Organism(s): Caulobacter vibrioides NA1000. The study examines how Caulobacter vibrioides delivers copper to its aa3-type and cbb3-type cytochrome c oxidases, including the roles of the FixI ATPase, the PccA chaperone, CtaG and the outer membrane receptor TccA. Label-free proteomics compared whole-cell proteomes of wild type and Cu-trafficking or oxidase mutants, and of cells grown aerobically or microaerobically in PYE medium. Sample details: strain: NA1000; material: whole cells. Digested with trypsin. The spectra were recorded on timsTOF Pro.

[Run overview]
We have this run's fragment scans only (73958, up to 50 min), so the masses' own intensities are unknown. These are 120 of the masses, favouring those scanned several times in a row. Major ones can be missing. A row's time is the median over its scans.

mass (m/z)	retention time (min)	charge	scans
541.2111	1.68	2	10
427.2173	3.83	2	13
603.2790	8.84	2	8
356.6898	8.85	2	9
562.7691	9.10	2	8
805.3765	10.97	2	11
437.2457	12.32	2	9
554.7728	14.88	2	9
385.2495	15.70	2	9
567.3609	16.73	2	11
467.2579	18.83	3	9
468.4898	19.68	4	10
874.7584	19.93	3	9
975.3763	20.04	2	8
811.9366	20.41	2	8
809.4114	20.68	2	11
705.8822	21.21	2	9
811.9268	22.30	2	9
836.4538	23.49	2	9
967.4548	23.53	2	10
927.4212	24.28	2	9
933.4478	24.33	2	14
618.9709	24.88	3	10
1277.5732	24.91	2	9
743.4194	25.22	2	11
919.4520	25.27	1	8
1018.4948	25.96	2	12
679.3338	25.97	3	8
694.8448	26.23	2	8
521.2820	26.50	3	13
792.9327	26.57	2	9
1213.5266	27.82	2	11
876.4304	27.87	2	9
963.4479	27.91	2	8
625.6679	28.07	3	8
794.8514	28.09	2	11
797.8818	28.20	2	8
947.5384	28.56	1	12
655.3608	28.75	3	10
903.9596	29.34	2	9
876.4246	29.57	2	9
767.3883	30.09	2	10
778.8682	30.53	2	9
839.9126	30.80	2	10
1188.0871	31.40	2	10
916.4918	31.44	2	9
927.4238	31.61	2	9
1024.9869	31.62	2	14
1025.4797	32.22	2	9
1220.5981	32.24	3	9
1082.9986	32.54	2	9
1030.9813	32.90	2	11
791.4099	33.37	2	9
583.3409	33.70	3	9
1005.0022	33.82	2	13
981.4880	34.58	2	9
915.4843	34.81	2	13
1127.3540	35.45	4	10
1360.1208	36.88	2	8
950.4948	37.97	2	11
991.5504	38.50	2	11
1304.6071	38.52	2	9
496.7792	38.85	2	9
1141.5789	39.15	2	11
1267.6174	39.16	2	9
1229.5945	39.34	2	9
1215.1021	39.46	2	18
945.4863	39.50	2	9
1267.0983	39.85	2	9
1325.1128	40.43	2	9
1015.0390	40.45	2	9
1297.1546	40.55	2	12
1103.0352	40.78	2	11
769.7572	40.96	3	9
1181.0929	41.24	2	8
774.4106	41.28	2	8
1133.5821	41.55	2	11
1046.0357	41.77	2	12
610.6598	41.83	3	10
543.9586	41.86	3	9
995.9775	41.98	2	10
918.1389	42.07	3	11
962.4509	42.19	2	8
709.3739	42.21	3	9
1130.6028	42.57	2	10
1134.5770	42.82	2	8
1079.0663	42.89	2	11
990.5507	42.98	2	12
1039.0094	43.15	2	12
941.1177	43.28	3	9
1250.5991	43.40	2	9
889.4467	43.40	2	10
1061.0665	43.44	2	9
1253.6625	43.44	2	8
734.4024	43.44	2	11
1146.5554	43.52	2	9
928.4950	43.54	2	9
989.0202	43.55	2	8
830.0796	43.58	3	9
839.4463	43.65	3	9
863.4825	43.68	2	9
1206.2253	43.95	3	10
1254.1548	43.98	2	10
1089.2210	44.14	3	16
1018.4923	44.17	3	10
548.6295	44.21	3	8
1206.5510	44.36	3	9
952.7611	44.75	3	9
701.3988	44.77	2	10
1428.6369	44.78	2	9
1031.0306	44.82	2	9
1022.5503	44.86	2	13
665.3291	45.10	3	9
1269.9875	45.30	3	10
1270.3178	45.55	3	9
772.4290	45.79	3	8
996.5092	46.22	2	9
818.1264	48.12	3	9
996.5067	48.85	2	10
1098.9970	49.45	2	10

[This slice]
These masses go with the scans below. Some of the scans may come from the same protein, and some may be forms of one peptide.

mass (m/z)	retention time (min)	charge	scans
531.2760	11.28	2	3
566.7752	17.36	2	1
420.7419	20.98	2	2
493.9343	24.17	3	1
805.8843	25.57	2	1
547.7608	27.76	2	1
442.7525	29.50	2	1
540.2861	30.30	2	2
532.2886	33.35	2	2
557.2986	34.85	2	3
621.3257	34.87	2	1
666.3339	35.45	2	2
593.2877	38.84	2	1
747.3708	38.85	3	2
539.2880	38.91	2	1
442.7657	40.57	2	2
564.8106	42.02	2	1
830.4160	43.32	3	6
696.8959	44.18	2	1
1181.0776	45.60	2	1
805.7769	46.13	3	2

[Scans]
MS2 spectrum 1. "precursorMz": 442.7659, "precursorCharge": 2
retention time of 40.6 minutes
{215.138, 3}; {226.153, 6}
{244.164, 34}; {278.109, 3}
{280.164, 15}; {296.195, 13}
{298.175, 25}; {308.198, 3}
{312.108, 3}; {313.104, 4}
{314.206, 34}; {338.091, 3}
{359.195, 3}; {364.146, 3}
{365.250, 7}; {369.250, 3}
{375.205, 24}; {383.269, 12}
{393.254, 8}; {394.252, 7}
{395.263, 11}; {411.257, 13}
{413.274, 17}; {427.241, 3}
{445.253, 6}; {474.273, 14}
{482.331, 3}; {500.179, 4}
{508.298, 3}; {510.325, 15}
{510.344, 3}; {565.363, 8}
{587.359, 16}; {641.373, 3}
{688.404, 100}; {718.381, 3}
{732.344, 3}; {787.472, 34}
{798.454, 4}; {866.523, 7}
Explained peaks: 215.138 internal TI | 226.153 y2-H2O | 244.164 y2 | 280.164 b3-H2O | 296.195 internal VTI-H2O | 298.175 b3 | 314.206 internal VTI | 375.205 y3 | 393.254 b4-H2O | 411.257 b4 | 413.274 internal VTIV | 474.273 y4 | 482.331 a5 | 510.325 b5 | 587.359 y5 | 641.373 b6 | 688.404 y6 | 787.472 y7
Proposed peptides:
- PVTIVMPK (confidence 99%)

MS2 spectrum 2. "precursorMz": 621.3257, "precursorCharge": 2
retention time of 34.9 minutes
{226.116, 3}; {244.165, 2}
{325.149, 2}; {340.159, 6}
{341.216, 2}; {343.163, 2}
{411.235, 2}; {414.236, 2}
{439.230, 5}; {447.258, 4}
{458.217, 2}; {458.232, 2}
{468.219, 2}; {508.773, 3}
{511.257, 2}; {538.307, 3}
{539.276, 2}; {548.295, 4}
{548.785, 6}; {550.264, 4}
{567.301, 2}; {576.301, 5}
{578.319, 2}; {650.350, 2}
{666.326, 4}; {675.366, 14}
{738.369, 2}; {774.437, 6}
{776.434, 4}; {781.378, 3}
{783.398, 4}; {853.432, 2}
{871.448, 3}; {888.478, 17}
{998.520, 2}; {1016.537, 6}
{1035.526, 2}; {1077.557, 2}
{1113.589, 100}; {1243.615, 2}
Explained peaks: 226.116 b3 | 325.149 internal VEN-H2O | 340.159 internal PQN | 343.163 internal VEN | 439.230 internal PQNV | 447.258 y4 | 468.219 b5 | 508.773 y9(2+) | 548.295 y10-H2O(2+) | 548.785 y10-NH3(2+) | 550.264 b6-NH3 | 576.301 y5 | 675.366 y6 | 774.437 y7 | 871.448 y8-NH3 | 888.478 y8 | 998.520 y9-H2O | 1016.537 y9 | 1113.589 y10
Proposed peptides:
- GAPQNVVENVSK (confidence 99%)

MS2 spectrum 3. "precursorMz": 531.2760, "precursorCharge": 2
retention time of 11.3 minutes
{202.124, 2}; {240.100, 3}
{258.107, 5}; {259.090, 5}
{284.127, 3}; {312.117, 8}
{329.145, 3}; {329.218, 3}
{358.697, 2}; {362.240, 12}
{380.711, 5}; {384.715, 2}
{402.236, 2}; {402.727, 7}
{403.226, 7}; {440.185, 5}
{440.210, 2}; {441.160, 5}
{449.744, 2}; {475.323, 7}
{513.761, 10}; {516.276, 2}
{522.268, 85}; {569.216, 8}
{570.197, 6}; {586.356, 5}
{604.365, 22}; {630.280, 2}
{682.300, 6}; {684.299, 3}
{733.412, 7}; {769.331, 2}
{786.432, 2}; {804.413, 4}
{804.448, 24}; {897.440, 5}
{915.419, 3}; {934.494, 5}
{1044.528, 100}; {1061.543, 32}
Explained peaks: 240.100 b2-H2O | 258.107 b2 | 259.090 internal EE | 312.117 b3-NH3 | 329.145 b3 | 329.218 internal ISK | 358.697 y6-NH3(2+) | 362.240 y3 | 402.727 y7(2+) | 441.160 b4-NH3 | 475.323 y4 | 522.268 precursor-H2O(2+) | 569.216 b5-H2O | 570.197 b5-NH3 | 586.356 y5-H2O | 604.365 y5 | 682.300 b6-H2O | 733.412 y6 | 769.331 b7-H2O | 786.432 y7-H2O | 804.448 y7 | 1061.543 precursor
Proposed peptides:
- QQ[Deamidated]AEEISKK (confidence 95%)

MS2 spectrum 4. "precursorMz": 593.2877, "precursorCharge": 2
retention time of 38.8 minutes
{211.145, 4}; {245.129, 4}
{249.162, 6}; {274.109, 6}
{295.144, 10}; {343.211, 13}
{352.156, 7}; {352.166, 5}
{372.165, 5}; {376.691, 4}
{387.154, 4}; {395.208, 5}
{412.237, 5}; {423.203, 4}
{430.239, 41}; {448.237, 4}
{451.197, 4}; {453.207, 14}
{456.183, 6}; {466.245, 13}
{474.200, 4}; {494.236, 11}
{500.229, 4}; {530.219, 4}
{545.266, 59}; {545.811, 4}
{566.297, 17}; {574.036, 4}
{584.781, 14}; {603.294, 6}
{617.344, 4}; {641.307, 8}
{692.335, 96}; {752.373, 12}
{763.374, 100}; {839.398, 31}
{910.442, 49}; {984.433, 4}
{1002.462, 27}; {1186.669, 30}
Explained peaks: 295.144 internal FF | 343.211 y3 | 352.166 internal GFF | 395.208 a4 | 423.203 b4 | 430.239 y4 | 466.245 a5 | 494.236 b5 | 545.266 y5 | 584.781 precursor-NH3(2+) | 641.307 b6 | 692.335 y6 | 763.374 y7 | 910.442 y8
Proposed peptides:
- AGFFAFDSAPR (confidence 99%)

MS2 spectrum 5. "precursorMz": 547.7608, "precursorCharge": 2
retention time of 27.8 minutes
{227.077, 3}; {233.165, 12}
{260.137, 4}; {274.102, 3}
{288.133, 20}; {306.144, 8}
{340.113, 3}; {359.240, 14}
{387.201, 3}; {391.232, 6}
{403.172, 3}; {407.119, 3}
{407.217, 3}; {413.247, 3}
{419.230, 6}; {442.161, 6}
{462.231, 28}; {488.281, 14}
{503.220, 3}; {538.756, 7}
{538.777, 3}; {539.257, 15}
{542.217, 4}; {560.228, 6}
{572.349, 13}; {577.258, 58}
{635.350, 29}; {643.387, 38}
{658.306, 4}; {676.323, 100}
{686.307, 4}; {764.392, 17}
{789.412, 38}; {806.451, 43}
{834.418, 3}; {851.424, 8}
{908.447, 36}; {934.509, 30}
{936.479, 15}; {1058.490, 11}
Explained peaks: 274.102 internal EGS | 359.240 y3 | 442.161 b5-H2O | 488.281 y4 | 538.756 precursor-H2O(2+) | 635.350 y5 | 764.392 y6 | 851.424 y7 | 908.447 y8
Proposed peptides:
- GEGSEFEALR (confidence 99%)
Likely also present: SAGAYAQLVGR/2 at m/z 546.79, with 572.349 y5 | 643.387 y6 | 806.451 y7 | 934.509 y9

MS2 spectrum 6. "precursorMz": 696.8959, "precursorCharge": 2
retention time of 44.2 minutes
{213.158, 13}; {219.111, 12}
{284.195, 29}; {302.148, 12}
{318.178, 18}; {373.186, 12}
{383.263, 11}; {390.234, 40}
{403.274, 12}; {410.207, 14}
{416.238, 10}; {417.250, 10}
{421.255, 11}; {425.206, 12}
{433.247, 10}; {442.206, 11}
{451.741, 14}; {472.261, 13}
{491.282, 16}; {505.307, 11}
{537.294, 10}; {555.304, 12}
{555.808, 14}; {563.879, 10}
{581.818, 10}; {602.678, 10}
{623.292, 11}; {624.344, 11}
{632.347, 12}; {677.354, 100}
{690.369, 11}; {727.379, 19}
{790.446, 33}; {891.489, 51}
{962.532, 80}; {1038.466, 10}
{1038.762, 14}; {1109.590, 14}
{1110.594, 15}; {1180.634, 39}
Explained peaks: 213.158 b2 | 219.111 internal AF | 284.195 b3 | 318.178 internal VAF | 390.234 y4 | 491.282 y5 | 555.304 y10(2+) | 555.808 y10(2+) M+1 | 581.818 y11-H2O(2+) | 677.354 y6 | 790.446 y7 | 891.489 y8 | 962.532 y9 | 1109.590 y10 | 1110.594 y10 M+1 | 1180.634 y11
Proposed peptides:
- IVAFATLWTTAAK (confidence 99%)

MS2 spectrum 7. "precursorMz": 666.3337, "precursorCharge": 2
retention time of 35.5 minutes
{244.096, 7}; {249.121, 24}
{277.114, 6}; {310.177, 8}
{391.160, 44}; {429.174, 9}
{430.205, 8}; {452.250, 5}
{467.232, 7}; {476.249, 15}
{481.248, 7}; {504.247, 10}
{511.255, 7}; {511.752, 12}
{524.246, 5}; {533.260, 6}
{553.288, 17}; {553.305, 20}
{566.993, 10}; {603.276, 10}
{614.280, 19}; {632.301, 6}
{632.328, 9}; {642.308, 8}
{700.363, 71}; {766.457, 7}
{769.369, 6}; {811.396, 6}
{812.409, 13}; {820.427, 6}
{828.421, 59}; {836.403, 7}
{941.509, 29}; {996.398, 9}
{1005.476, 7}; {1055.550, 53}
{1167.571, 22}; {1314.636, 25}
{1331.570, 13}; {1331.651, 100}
Explained peaks: 249.121 a2 | 277.114 b2 | 310.177 y2 | 391.160 b3 | 452.250 y4 | 476.249 a4 | 504.247 b4 | 553.305 y5 | 632.301 b5 | 700.363 y6 | 811.396 y7-NH3 | 828.421 y7 | 941.509 y8 | 1005.476 b9-NH3 | 1055.550 y9 | 1167.571 y10-NH3 | 1331.651 precursor
Proposed peptides:
- FENLQFTAAYK (confidence 99%)

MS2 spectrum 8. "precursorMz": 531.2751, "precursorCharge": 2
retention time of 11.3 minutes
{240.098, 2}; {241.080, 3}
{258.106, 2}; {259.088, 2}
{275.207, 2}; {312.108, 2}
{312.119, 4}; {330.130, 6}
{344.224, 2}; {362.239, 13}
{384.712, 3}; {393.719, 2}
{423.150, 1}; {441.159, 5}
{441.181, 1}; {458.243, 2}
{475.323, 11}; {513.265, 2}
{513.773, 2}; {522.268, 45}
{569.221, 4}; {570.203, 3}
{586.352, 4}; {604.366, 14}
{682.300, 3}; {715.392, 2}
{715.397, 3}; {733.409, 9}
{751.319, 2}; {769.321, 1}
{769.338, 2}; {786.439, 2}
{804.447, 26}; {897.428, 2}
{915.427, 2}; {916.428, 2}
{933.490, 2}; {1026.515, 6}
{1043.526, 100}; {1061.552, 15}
The same precursor as scan 3 and at about the same time. Shared peaks include that scan's b2, y3, y4, y5, y6 and y7.
Explained peaks: 240.098 b2-H2O | 241.080 b2-NH3 | 258.106 b2 | 275.207 y2 | 312.119 b3-NH3 | 330.130 internal Q[Deamidated]AE | 344.224 y3-H2O | 362.239 y3 | 393.719 y7-H2O(2+) | 441.159 b4-NH3 | 458.243 y8-H2O(2+) | 475.323 y4 | 522.268 precursor-H2O(2+) | 569.221 b5-H2O | 570.203 b5-NH3 | 586.352 y5-H2O | 604.366 y5 | 682.300 b6-H2O | 715.397 y6-H2O | 733.409 y6 | 769.338 b7-H2O | 786.439 y7-H2O | 804.447 y7 | 897.428 b8-H2O | 933.490 y8 | 1061.552 precursor
Proposed peptides:
- QQ[Deamidated]AEEISKK (confidence 99%)

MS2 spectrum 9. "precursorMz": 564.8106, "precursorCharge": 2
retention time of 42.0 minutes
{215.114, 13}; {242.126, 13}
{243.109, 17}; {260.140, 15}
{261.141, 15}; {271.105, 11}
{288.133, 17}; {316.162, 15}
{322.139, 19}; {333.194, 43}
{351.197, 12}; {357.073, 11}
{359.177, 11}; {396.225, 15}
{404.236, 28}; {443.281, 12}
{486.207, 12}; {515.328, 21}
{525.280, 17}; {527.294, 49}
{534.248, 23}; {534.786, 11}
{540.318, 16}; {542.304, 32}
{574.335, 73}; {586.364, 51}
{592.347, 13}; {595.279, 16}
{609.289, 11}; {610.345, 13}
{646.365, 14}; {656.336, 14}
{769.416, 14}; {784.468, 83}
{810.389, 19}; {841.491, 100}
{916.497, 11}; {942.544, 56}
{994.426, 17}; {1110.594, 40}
Explained peaks: 260.140 a2 | 288.133 b2 | 316.162 y2-NH3 | 333.194 y2 | 404.236 y3 | 574.335 y5 | 784.468 y7 | 841.491 y8 | 942.544 y9
Proposed peptides:
- WTGPLGLAWK (confidence 99%)

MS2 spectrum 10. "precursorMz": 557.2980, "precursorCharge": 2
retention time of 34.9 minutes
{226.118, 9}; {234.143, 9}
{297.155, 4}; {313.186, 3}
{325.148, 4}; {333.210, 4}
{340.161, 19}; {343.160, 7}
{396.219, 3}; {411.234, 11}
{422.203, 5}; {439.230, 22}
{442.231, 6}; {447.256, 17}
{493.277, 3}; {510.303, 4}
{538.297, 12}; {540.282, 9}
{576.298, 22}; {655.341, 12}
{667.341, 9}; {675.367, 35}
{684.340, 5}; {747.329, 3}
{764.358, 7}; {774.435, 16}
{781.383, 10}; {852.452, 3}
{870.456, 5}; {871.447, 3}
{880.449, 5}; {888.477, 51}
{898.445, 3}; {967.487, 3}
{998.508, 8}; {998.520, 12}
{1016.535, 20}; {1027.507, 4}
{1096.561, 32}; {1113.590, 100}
Against scan 2, this peptide measures about 128.06 Da lighter. Recurring here: scan 2's y4, y5, y6, y7, y8 and y9. Shifted by that mass: that scan's b5 to 340.161 (b3 here).
Explained peaks: 226.118 b2 | 234.143 y2 | 313.186 internal NVV | 325.148 internal VEN-H2O | 333.210 y3 | 340.161 b3 | 343.160 internal VEN | 411.234 a4 | 422.203 b4-NH3 | 439.230 b4 | 442.231 internal NVVE | 447.256 y4 | 510.303 a5 | 538.297 b5 | 576.298 y5 | 667.341 b6 | 675.367 y6 | 764.358 b7-NH3 | 774.435 y7 | 781.383 b7 | 852.452 a8 | 871.447 y8-NH3 | 880.449 b8 | 888.477 y8 | 967.487 b9 | 998.520 y9-H2O | 1016.535 y9 | 1113.590 precursor
Proposed peptides:
- PQNVVENVSK (confidence 99%)

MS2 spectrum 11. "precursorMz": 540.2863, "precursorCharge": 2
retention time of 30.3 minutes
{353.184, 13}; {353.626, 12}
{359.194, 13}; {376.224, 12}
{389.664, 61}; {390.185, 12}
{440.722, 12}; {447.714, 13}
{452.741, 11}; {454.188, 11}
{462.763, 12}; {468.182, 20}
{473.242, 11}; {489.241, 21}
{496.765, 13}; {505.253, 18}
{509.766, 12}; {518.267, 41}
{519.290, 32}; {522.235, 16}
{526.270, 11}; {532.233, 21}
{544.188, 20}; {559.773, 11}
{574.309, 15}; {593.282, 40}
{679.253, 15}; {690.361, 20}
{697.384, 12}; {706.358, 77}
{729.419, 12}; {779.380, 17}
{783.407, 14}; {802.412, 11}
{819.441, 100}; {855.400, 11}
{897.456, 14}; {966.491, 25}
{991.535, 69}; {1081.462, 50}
Explained peaks: 359.194 y3-H2O | 593.282 y5 | 706.358 y6 | 802.412 y7-NH3 | 819.441 y7 | 966.491 y8
Proposed peptides:
- LM[Oxidation]LLSETEK (confidence 99%)

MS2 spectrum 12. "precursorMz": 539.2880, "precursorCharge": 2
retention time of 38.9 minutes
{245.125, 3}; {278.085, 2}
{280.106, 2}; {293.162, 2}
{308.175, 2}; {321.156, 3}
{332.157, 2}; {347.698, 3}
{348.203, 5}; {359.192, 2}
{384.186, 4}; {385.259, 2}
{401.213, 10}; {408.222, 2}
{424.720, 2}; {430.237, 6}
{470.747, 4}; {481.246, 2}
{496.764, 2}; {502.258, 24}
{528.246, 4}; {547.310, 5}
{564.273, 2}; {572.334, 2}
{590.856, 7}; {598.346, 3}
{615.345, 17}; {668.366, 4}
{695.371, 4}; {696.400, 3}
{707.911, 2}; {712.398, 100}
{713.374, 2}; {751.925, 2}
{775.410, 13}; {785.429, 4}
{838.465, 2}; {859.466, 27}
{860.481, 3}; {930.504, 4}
Explained peaks: 308.175 y5(2+) | 347.698 y6-H2O(2+) | 384.186 y3-NH3 | 401.213 y3 | 430.237 y7(2+) | 502.258 y4 | 615.345 y5 | 695.371 y6-NH3 | 712.398 y6 | 859.466 y7 | 930.504 y8
Proposed peptides:
- FAFPLTPER (confidence 99%)

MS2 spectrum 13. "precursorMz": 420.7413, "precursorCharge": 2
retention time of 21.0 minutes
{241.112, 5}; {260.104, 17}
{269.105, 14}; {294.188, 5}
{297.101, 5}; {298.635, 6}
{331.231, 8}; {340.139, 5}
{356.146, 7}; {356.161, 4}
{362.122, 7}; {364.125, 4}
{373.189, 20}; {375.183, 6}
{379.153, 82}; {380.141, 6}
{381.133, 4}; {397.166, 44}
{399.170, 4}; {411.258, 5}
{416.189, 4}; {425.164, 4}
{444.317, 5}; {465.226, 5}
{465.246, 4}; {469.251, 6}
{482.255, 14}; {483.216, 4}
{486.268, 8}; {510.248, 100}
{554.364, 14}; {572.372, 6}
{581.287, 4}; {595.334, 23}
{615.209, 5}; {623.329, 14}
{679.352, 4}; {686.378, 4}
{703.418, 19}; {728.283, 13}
Explained peaks: 241.112 a2 | 260.104 internal MQ | 269.105 b2 | 331.231 y3 | 373.189 internal MQL | 379.153 b3-H2O | 380.141 b3-NH3 | 397.166 b3 | 444.317 y4 | 482.255 a4 | 510.248 b4 | 572.372 y5 | 595.334 a5 | 623.329 b5 | 686.378 y6-NH3 | 703.418 y6
Proposed peptides:
- HMQLLAK (confidence 99%)

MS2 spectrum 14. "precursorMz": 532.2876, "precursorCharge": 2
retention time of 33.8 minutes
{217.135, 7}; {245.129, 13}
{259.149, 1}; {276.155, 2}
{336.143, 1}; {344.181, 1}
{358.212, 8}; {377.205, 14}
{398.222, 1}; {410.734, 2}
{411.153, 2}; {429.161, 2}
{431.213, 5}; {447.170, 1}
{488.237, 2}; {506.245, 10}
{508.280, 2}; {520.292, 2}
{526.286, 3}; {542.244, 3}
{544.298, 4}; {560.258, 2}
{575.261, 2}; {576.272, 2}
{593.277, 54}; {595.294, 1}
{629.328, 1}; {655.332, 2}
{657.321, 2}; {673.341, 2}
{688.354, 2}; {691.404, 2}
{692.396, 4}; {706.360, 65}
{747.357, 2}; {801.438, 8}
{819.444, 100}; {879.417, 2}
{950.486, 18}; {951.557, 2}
Compared with scan 11, the neutral mass is about 16.00 Da lighter. Shared peaks include scan 11's y5, y6 and y7. Moved by the same mass: that scan's y8 to 950.486.
Explained peaks: 217.135 a2 | 245.129 b2 | 276.155 y2 | 358.212 b3 | 377.205 y3 | 431.213 internal LSET | 447.170 internal SETE | 488.237 y4-H2O | 506.245 y4 | 575.261 y5-H2O | 593.277 y5 | 688.354 y6-H2O | 706.360 y6 | 801.438 y7-H2O | 819.444 y7 | 950.486 y8
Proposed peptides:
- LMLLSETEK (confidence 99%)

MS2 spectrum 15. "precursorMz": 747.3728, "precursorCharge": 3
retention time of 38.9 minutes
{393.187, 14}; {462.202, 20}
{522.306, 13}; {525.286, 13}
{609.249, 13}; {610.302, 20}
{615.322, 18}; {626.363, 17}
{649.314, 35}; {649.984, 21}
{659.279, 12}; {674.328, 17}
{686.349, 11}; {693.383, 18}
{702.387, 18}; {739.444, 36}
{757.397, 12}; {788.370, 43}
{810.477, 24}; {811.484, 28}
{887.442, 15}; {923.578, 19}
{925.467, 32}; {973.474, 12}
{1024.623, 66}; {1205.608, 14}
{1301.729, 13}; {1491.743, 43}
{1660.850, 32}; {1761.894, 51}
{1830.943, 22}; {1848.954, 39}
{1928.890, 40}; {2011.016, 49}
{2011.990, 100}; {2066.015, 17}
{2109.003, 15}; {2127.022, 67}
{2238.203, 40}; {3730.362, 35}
Explained peaks: 522.306 y5-NH3 | 626.363 y6 | 693.383 y13-NH3(2+) | 739.444 y7 | 757.397 y14-H2O(2+) | 810.477 y8 | 923.578 y9 | 1024.623 y10 | 1301.729 y12 | 1660.850 y15 | 1761.894 y16 | 1830.943 y17-H2O | 1848.954 y17 | 2011.990 y18 | 2109.003 y19-H2O | 2127.022 y19
Proposed peptides:
- IDYSTEETNYTLALSHLAAK (confidence 99%)

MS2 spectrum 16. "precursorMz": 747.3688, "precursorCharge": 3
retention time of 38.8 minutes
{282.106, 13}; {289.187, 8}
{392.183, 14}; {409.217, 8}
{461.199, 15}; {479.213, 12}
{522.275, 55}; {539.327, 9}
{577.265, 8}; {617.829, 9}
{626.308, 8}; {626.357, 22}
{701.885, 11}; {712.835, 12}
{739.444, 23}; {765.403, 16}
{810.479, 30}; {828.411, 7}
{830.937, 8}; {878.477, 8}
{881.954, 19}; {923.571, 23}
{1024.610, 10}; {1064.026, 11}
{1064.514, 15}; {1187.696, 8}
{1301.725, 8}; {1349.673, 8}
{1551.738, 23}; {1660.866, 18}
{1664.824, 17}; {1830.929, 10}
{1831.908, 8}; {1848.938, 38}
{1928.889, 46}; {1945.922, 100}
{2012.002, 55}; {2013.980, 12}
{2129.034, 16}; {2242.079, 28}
Same precursor as scan 15 and at about the same time. The peaks in common include scan 15's y7, y8, y9, y10, y12, y15, y17 and y18.
Explained peaks: 289.187 y3 | 392.183 b3 | 461.199 b4-H2O | 479.213 b4 | 539.327 y5 | 626.357 y6 | 701.885 y13(2+) | 739.444 y7 | 810.479 y8 | 830.937 y15(2+) | 923.571 y9 | 1024.610 y10 | 1064.026 y19(2+) | 1187.696 y11 | 1301.725 y12 | 1660.866 y15 | 1830.929 y17-H2O | 1831.908 y17-NH3 | 1848.938 y17 | 2012.002 y18
Proposed peptides:
- IDYSTEETNYTLALSHLAAK (confidence 90%)

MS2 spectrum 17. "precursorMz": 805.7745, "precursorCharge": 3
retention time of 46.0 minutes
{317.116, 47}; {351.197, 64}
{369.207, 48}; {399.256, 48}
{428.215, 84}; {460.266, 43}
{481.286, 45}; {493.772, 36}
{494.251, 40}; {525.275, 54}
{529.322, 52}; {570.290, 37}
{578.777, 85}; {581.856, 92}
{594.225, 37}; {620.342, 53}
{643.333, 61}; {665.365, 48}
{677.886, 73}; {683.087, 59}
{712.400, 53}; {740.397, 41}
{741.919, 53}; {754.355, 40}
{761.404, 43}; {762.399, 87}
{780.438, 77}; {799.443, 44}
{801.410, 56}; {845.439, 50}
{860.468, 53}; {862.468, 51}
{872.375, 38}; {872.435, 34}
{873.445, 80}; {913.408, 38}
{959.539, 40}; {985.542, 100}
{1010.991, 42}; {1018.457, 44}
Explained peaks: no ion series assigned
Proposed peptides: no peptide assigned

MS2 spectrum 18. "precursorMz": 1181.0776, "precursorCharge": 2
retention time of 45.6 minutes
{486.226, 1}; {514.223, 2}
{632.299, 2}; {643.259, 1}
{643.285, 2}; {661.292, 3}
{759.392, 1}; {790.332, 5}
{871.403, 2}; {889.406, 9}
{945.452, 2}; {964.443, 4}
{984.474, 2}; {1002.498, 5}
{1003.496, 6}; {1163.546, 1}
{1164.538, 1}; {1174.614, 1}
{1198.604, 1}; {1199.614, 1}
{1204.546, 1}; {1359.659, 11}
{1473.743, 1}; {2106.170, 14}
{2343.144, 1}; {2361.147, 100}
Explained peaks: 486.226 a7 | 514.223 b7 | 643.285 b8-H2O | 661.292 b8 | 790.332 b9 | 889.406 b10 | 964.443 y8 | 984.474 b11-H2O | 1163.546 y11 | 1198.604 b13 | 1199.614 b13 M+1 | 1359.659 y13 | 2361.147 precursor
Proposed peptides:
- AGEGGAAFEVLPVGAAPTMMDELK (confidence 90%)

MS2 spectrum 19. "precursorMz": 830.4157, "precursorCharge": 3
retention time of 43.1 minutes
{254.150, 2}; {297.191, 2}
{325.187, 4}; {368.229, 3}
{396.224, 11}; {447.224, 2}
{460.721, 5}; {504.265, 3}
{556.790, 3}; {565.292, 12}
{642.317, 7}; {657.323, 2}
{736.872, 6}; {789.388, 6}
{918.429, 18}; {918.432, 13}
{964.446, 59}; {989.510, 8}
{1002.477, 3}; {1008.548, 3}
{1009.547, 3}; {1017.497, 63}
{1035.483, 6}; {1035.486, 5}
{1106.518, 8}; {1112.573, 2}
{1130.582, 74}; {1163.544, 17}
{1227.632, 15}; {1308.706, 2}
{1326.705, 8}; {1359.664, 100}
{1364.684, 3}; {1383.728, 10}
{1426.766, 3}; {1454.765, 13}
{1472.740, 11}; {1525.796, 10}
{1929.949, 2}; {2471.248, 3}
Compared with scan 18, this peptide measures about 128.08 Da heavier. The peaks in common include that scan's y8, y11 and y13. Shifted by that mass: that scan's b7 to 642.317 (b8 here), b8 to 789.388 (b9 here), b9 to 918.432 (b10 here), b10 to 1017.497 (b11 here), b13 to 1326.705 (b14 here).
Explained peaks: 254.150 internal PVG | 325.187 internal PVGA | 396.224 internal PVGAA | 447.224 internal AFEV | 504.265 y4 | 556.790 b12-H2O(2+) | 642.317 b8 | 736.872 y14(2+) | 789.388 b9 | 918.432 b10 | 964.446 y8 | 989.510 a11 | 1017.497 b11 | 1035.486 y9 | 1106.518 y10 | 1112.573 b12-H2O | 1130.582 b12 | 1163.544 y11 | 1227.632 b13 | 1308.706 b14-H2O | 1326.705 b14 | 1359.664 y13 | 1383.728 b15 | 1426.766 a16 | 1454.765 b16 | 1472.740 y14 | 1525.796 b17
Proposed peptides:
- KAGEGGAAFEVLPVGAAPTMMDELK (confidence 90%)

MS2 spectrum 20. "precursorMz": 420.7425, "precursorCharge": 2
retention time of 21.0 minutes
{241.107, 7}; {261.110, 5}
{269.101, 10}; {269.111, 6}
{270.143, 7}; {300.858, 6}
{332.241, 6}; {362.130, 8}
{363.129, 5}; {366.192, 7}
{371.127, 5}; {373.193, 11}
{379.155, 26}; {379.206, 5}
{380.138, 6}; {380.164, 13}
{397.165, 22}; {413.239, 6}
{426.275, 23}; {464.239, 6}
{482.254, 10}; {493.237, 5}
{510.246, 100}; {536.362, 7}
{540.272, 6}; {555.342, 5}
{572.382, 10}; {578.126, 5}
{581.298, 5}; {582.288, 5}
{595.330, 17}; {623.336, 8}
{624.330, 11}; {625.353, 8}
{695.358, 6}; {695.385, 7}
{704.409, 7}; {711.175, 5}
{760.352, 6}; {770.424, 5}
Same precursor as scan 13 and at about the same time. Shared peaks include that scan's b2, b3, b4, b5 and y5.
Explained peaks: 269.111 b2 | 373.193 internal MQL | 379.155 b3-H2O | 380.138 b3-NH3 | 397.165 b3 | 426.275 internal QLLA | 482.254 a4 | 510.246 b4 | 555.342 y5-NH3 | 572.382 y5 | 623.336 b5
Proposed peptides:
- HMQLLAK (confidence 90%)

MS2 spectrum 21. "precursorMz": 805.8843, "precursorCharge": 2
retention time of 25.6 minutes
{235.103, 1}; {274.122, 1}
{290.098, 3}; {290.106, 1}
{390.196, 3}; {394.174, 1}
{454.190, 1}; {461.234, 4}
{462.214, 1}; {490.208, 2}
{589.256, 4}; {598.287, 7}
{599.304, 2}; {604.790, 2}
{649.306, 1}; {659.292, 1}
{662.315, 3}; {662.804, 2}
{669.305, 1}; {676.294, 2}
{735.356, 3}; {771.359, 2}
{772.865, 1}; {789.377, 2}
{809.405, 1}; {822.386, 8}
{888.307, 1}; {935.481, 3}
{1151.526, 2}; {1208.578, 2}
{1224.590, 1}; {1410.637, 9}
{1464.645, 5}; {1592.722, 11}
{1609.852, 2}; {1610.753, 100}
Explained peaks: 290.098 internal SDS | 390.196 y4 | 461.234 y5 | 490.208 b5 | 598.287 y6 | 604.790 y11(2+) | 659.292 b13-H2O(2+) | 662.315 y12(2+) | 676.294 b6 | 735.356 y7 | 771.359 b7-H2O | 789.377 b7 | 822.386 y8 | 935.481 y9 | 1208.578 y11 | 1410.637 y13 | 1464.645 b14 | 1610.753 precursor
Proposed peptides:
- SISDSWLSHHAGGEK (confidence 99%)

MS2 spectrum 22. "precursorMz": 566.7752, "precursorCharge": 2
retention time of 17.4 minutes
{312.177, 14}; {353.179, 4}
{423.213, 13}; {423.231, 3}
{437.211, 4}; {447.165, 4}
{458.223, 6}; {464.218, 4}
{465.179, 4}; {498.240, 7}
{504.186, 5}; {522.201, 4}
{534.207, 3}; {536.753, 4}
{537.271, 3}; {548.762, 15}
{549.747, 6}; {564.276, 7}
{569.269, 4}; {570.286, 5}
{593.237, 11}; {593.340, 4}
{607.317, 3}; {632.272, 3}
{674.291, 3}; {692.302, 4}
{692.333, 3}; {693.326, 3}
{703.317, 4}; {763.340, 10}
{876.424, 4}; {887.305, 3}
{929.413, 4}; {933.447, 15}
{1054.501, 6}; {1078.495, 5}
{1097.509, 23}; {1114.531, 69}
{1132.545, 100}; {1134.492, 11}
Explained peaks: no ion series assigned
Proposed peptides: no confident match

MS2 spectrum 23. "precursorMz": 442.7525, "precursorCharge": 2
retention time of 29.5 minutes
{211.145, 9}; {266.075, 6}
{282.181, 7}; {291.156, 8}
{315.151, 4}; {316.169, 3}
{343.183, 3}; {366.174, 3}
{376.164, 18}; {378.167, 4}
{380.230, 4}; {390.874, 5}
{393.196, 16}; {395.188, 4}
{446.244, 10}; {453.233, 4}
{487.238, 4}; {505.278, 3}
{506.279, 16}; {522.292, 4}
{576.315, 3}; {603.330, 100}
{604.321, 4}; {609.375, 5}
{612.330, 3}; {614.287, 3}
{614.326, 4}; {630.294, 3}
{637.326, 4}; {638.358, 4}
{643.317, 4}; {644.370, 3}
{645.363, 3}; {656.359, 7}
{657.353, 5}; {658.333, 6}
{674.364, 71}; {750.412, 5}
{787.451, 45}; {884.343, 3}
Explained peaks: 211.145 b2 | 282.181 b3 | 376.164 y3-NH3 | 393.196 y3 | 506.279 y4 | 603.330 y5 | 656.359 y6-H2O | 674.364 y6 | 787.451 y7
Proposed peptides:
- PLAPIMSR (confidence 99%)

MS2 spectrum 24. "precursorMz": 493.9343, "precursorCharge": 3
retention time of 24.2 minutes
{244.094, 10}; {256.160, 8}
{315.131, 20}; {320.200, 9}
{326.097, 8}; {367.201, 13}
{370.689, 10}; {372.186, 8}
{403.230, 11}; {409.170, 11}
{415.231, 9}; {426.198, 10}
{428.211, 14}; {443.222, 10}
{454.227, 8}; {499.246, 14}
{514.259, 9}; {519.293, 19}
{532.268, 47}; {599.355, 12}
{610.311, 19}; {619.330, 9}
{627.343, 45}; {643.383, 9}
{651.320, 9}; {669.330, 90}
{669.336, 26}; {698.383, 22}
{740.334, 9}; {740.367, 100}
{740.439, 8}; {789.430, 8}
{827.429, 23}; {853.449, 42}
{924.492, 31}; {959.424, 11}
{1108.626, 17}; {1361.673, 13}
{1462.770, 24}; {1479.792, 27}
Explained peaks: 244.094 internal NE | 315.131 internal NEA | 370.689 y6(2+) | 372.186 b3 | 403.230 y3 | 415.231 a4 | 426.198 b4-NH3 | 428.211 internal NEAL | 443.222 b4 | 454.227 y8-NH3(2+) | 514.259 y4-H2O | 519.293 y9(2+) | 532.268 y4 | 610.311 b6-NH3 | 619.330 y11(2+) | 627.343 b6 | 651.320 y5-H2O | 669.330 y5 | 740.367 y6 | 740.439 b7 | 853.449 y7 | 924.492 y8 | 1108.626 y10 | 1479.792 precursor
Proposed peptides:
- KNEALAIAHEEVR (confidence 99%)

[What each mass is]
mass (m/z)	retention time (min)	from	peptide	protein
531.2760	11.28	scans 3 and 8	QQ[Deamidated]AEEISKK	rplL
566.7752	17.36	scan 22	unknown	-
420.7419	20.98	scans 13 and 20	HMQLLAK	von Willebrand factor type A domain protein (A0A0H3C444)
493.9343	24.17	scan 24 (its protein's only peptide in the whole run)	KNEALAIAHEEVR	Two-component sensor histidine kinase (A0A0H3C5Y9) (rests on one peptide)
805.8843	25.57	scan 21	SISDSWLSHHAGGEK	Oxacillin resistance-associated protein fmtC (A0A0H3C9V2)
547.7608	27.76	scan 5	GEGSEFEALR	von Willebrand factor type A domain protein (A0A0H3C444)
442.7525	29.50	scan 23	PLAPIMSR	Oxacillin resistance-associated protein fmtC (A0A0H3C9V2)
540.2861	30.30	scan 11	LM[Oxidation]LLSETEK	L-threonine dehydratase catabolic TdcB (A0A0H3CE74)
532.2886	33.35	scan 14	LMLLSETEK	L-threonine dehydratase catabolic TdcB (A0A0H3CE74)
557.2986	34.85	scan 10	PQNVVENVSK	rplL
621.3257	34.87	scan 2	GAPQNVVENVSK	rplL
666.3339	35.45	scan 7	FENLQFTAAYK	L-threonine dehydratase catabolic TdcB (A0A0H3CE74)
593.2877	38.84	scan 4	AGFFAFDSAPR	von Willebrand factor type A domain protein (A0A0H3C444)
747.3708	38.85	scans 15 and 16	IDYSTEETNYTLALSHLAAK	von Willebrand factor type A domain protein (A0A0H3C444)
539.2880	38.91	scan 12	FAFPLTPER	von Willebrand factor type A domain protein (A0A0H3C444)
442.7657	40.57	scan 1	PVTIVMPK	L-threonine dehydratase catabolic TdcB (A0A0H3CE74)
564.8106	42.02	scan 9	WTGPLGLAWK	von Willebrand factor type A domain protein (A0A0H3C444)
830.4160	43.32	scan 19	KAGEGGAAFEVLPVGAAPTMMDELK	Oxacillin resistance-associated protein fmtC (A0A0H3C9V2)
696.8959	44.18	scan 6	IVAFATLWTTAAK	Oxacillin resistance-associated protein fmtC (A0A0H3C9V2)
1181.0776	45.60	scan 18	AGEGGAAFEVLPVGAAPTMMDELK	Oxacillin resistance-associated protein fmtC (A0A0H3C9V2)
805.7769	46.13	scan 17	unknown	-

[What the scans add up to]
- Scans 1, 7, 11 and 14: 3 peptides of L-threonine dehydratase catabolic TdcB (CCNA_03750, A0A0H3CE74). These scans cover residues 42-52, 60-68 and 94-101 of its 400 residues.
- Scans 2, 3, 8 and 10: 3 peptides of Large ribosomal subunit protein bL12 (rplL, B8GZW2). These scans cover residues 96-116 of its 127 residues.
- Scans 4, 5, 9, 12, 13, 15, 16 and 20: 6 peptides of von Willebrand factor type A domain protein (CCNA_00602, A0A0H3C444). These scans cover residues 118-126, 139-148, 190-199, 218-224, 275-285 and 307-326 of its 437 residues.
- Scans 6, 18, 19, 21 and 23: 5 peptides of Oxacillin resistance-associated protein fmtC (CCNA_02127, A0A0H3C9V2). These scans cover residues 344-383, 409-421 and 473-480 of its 553 residues.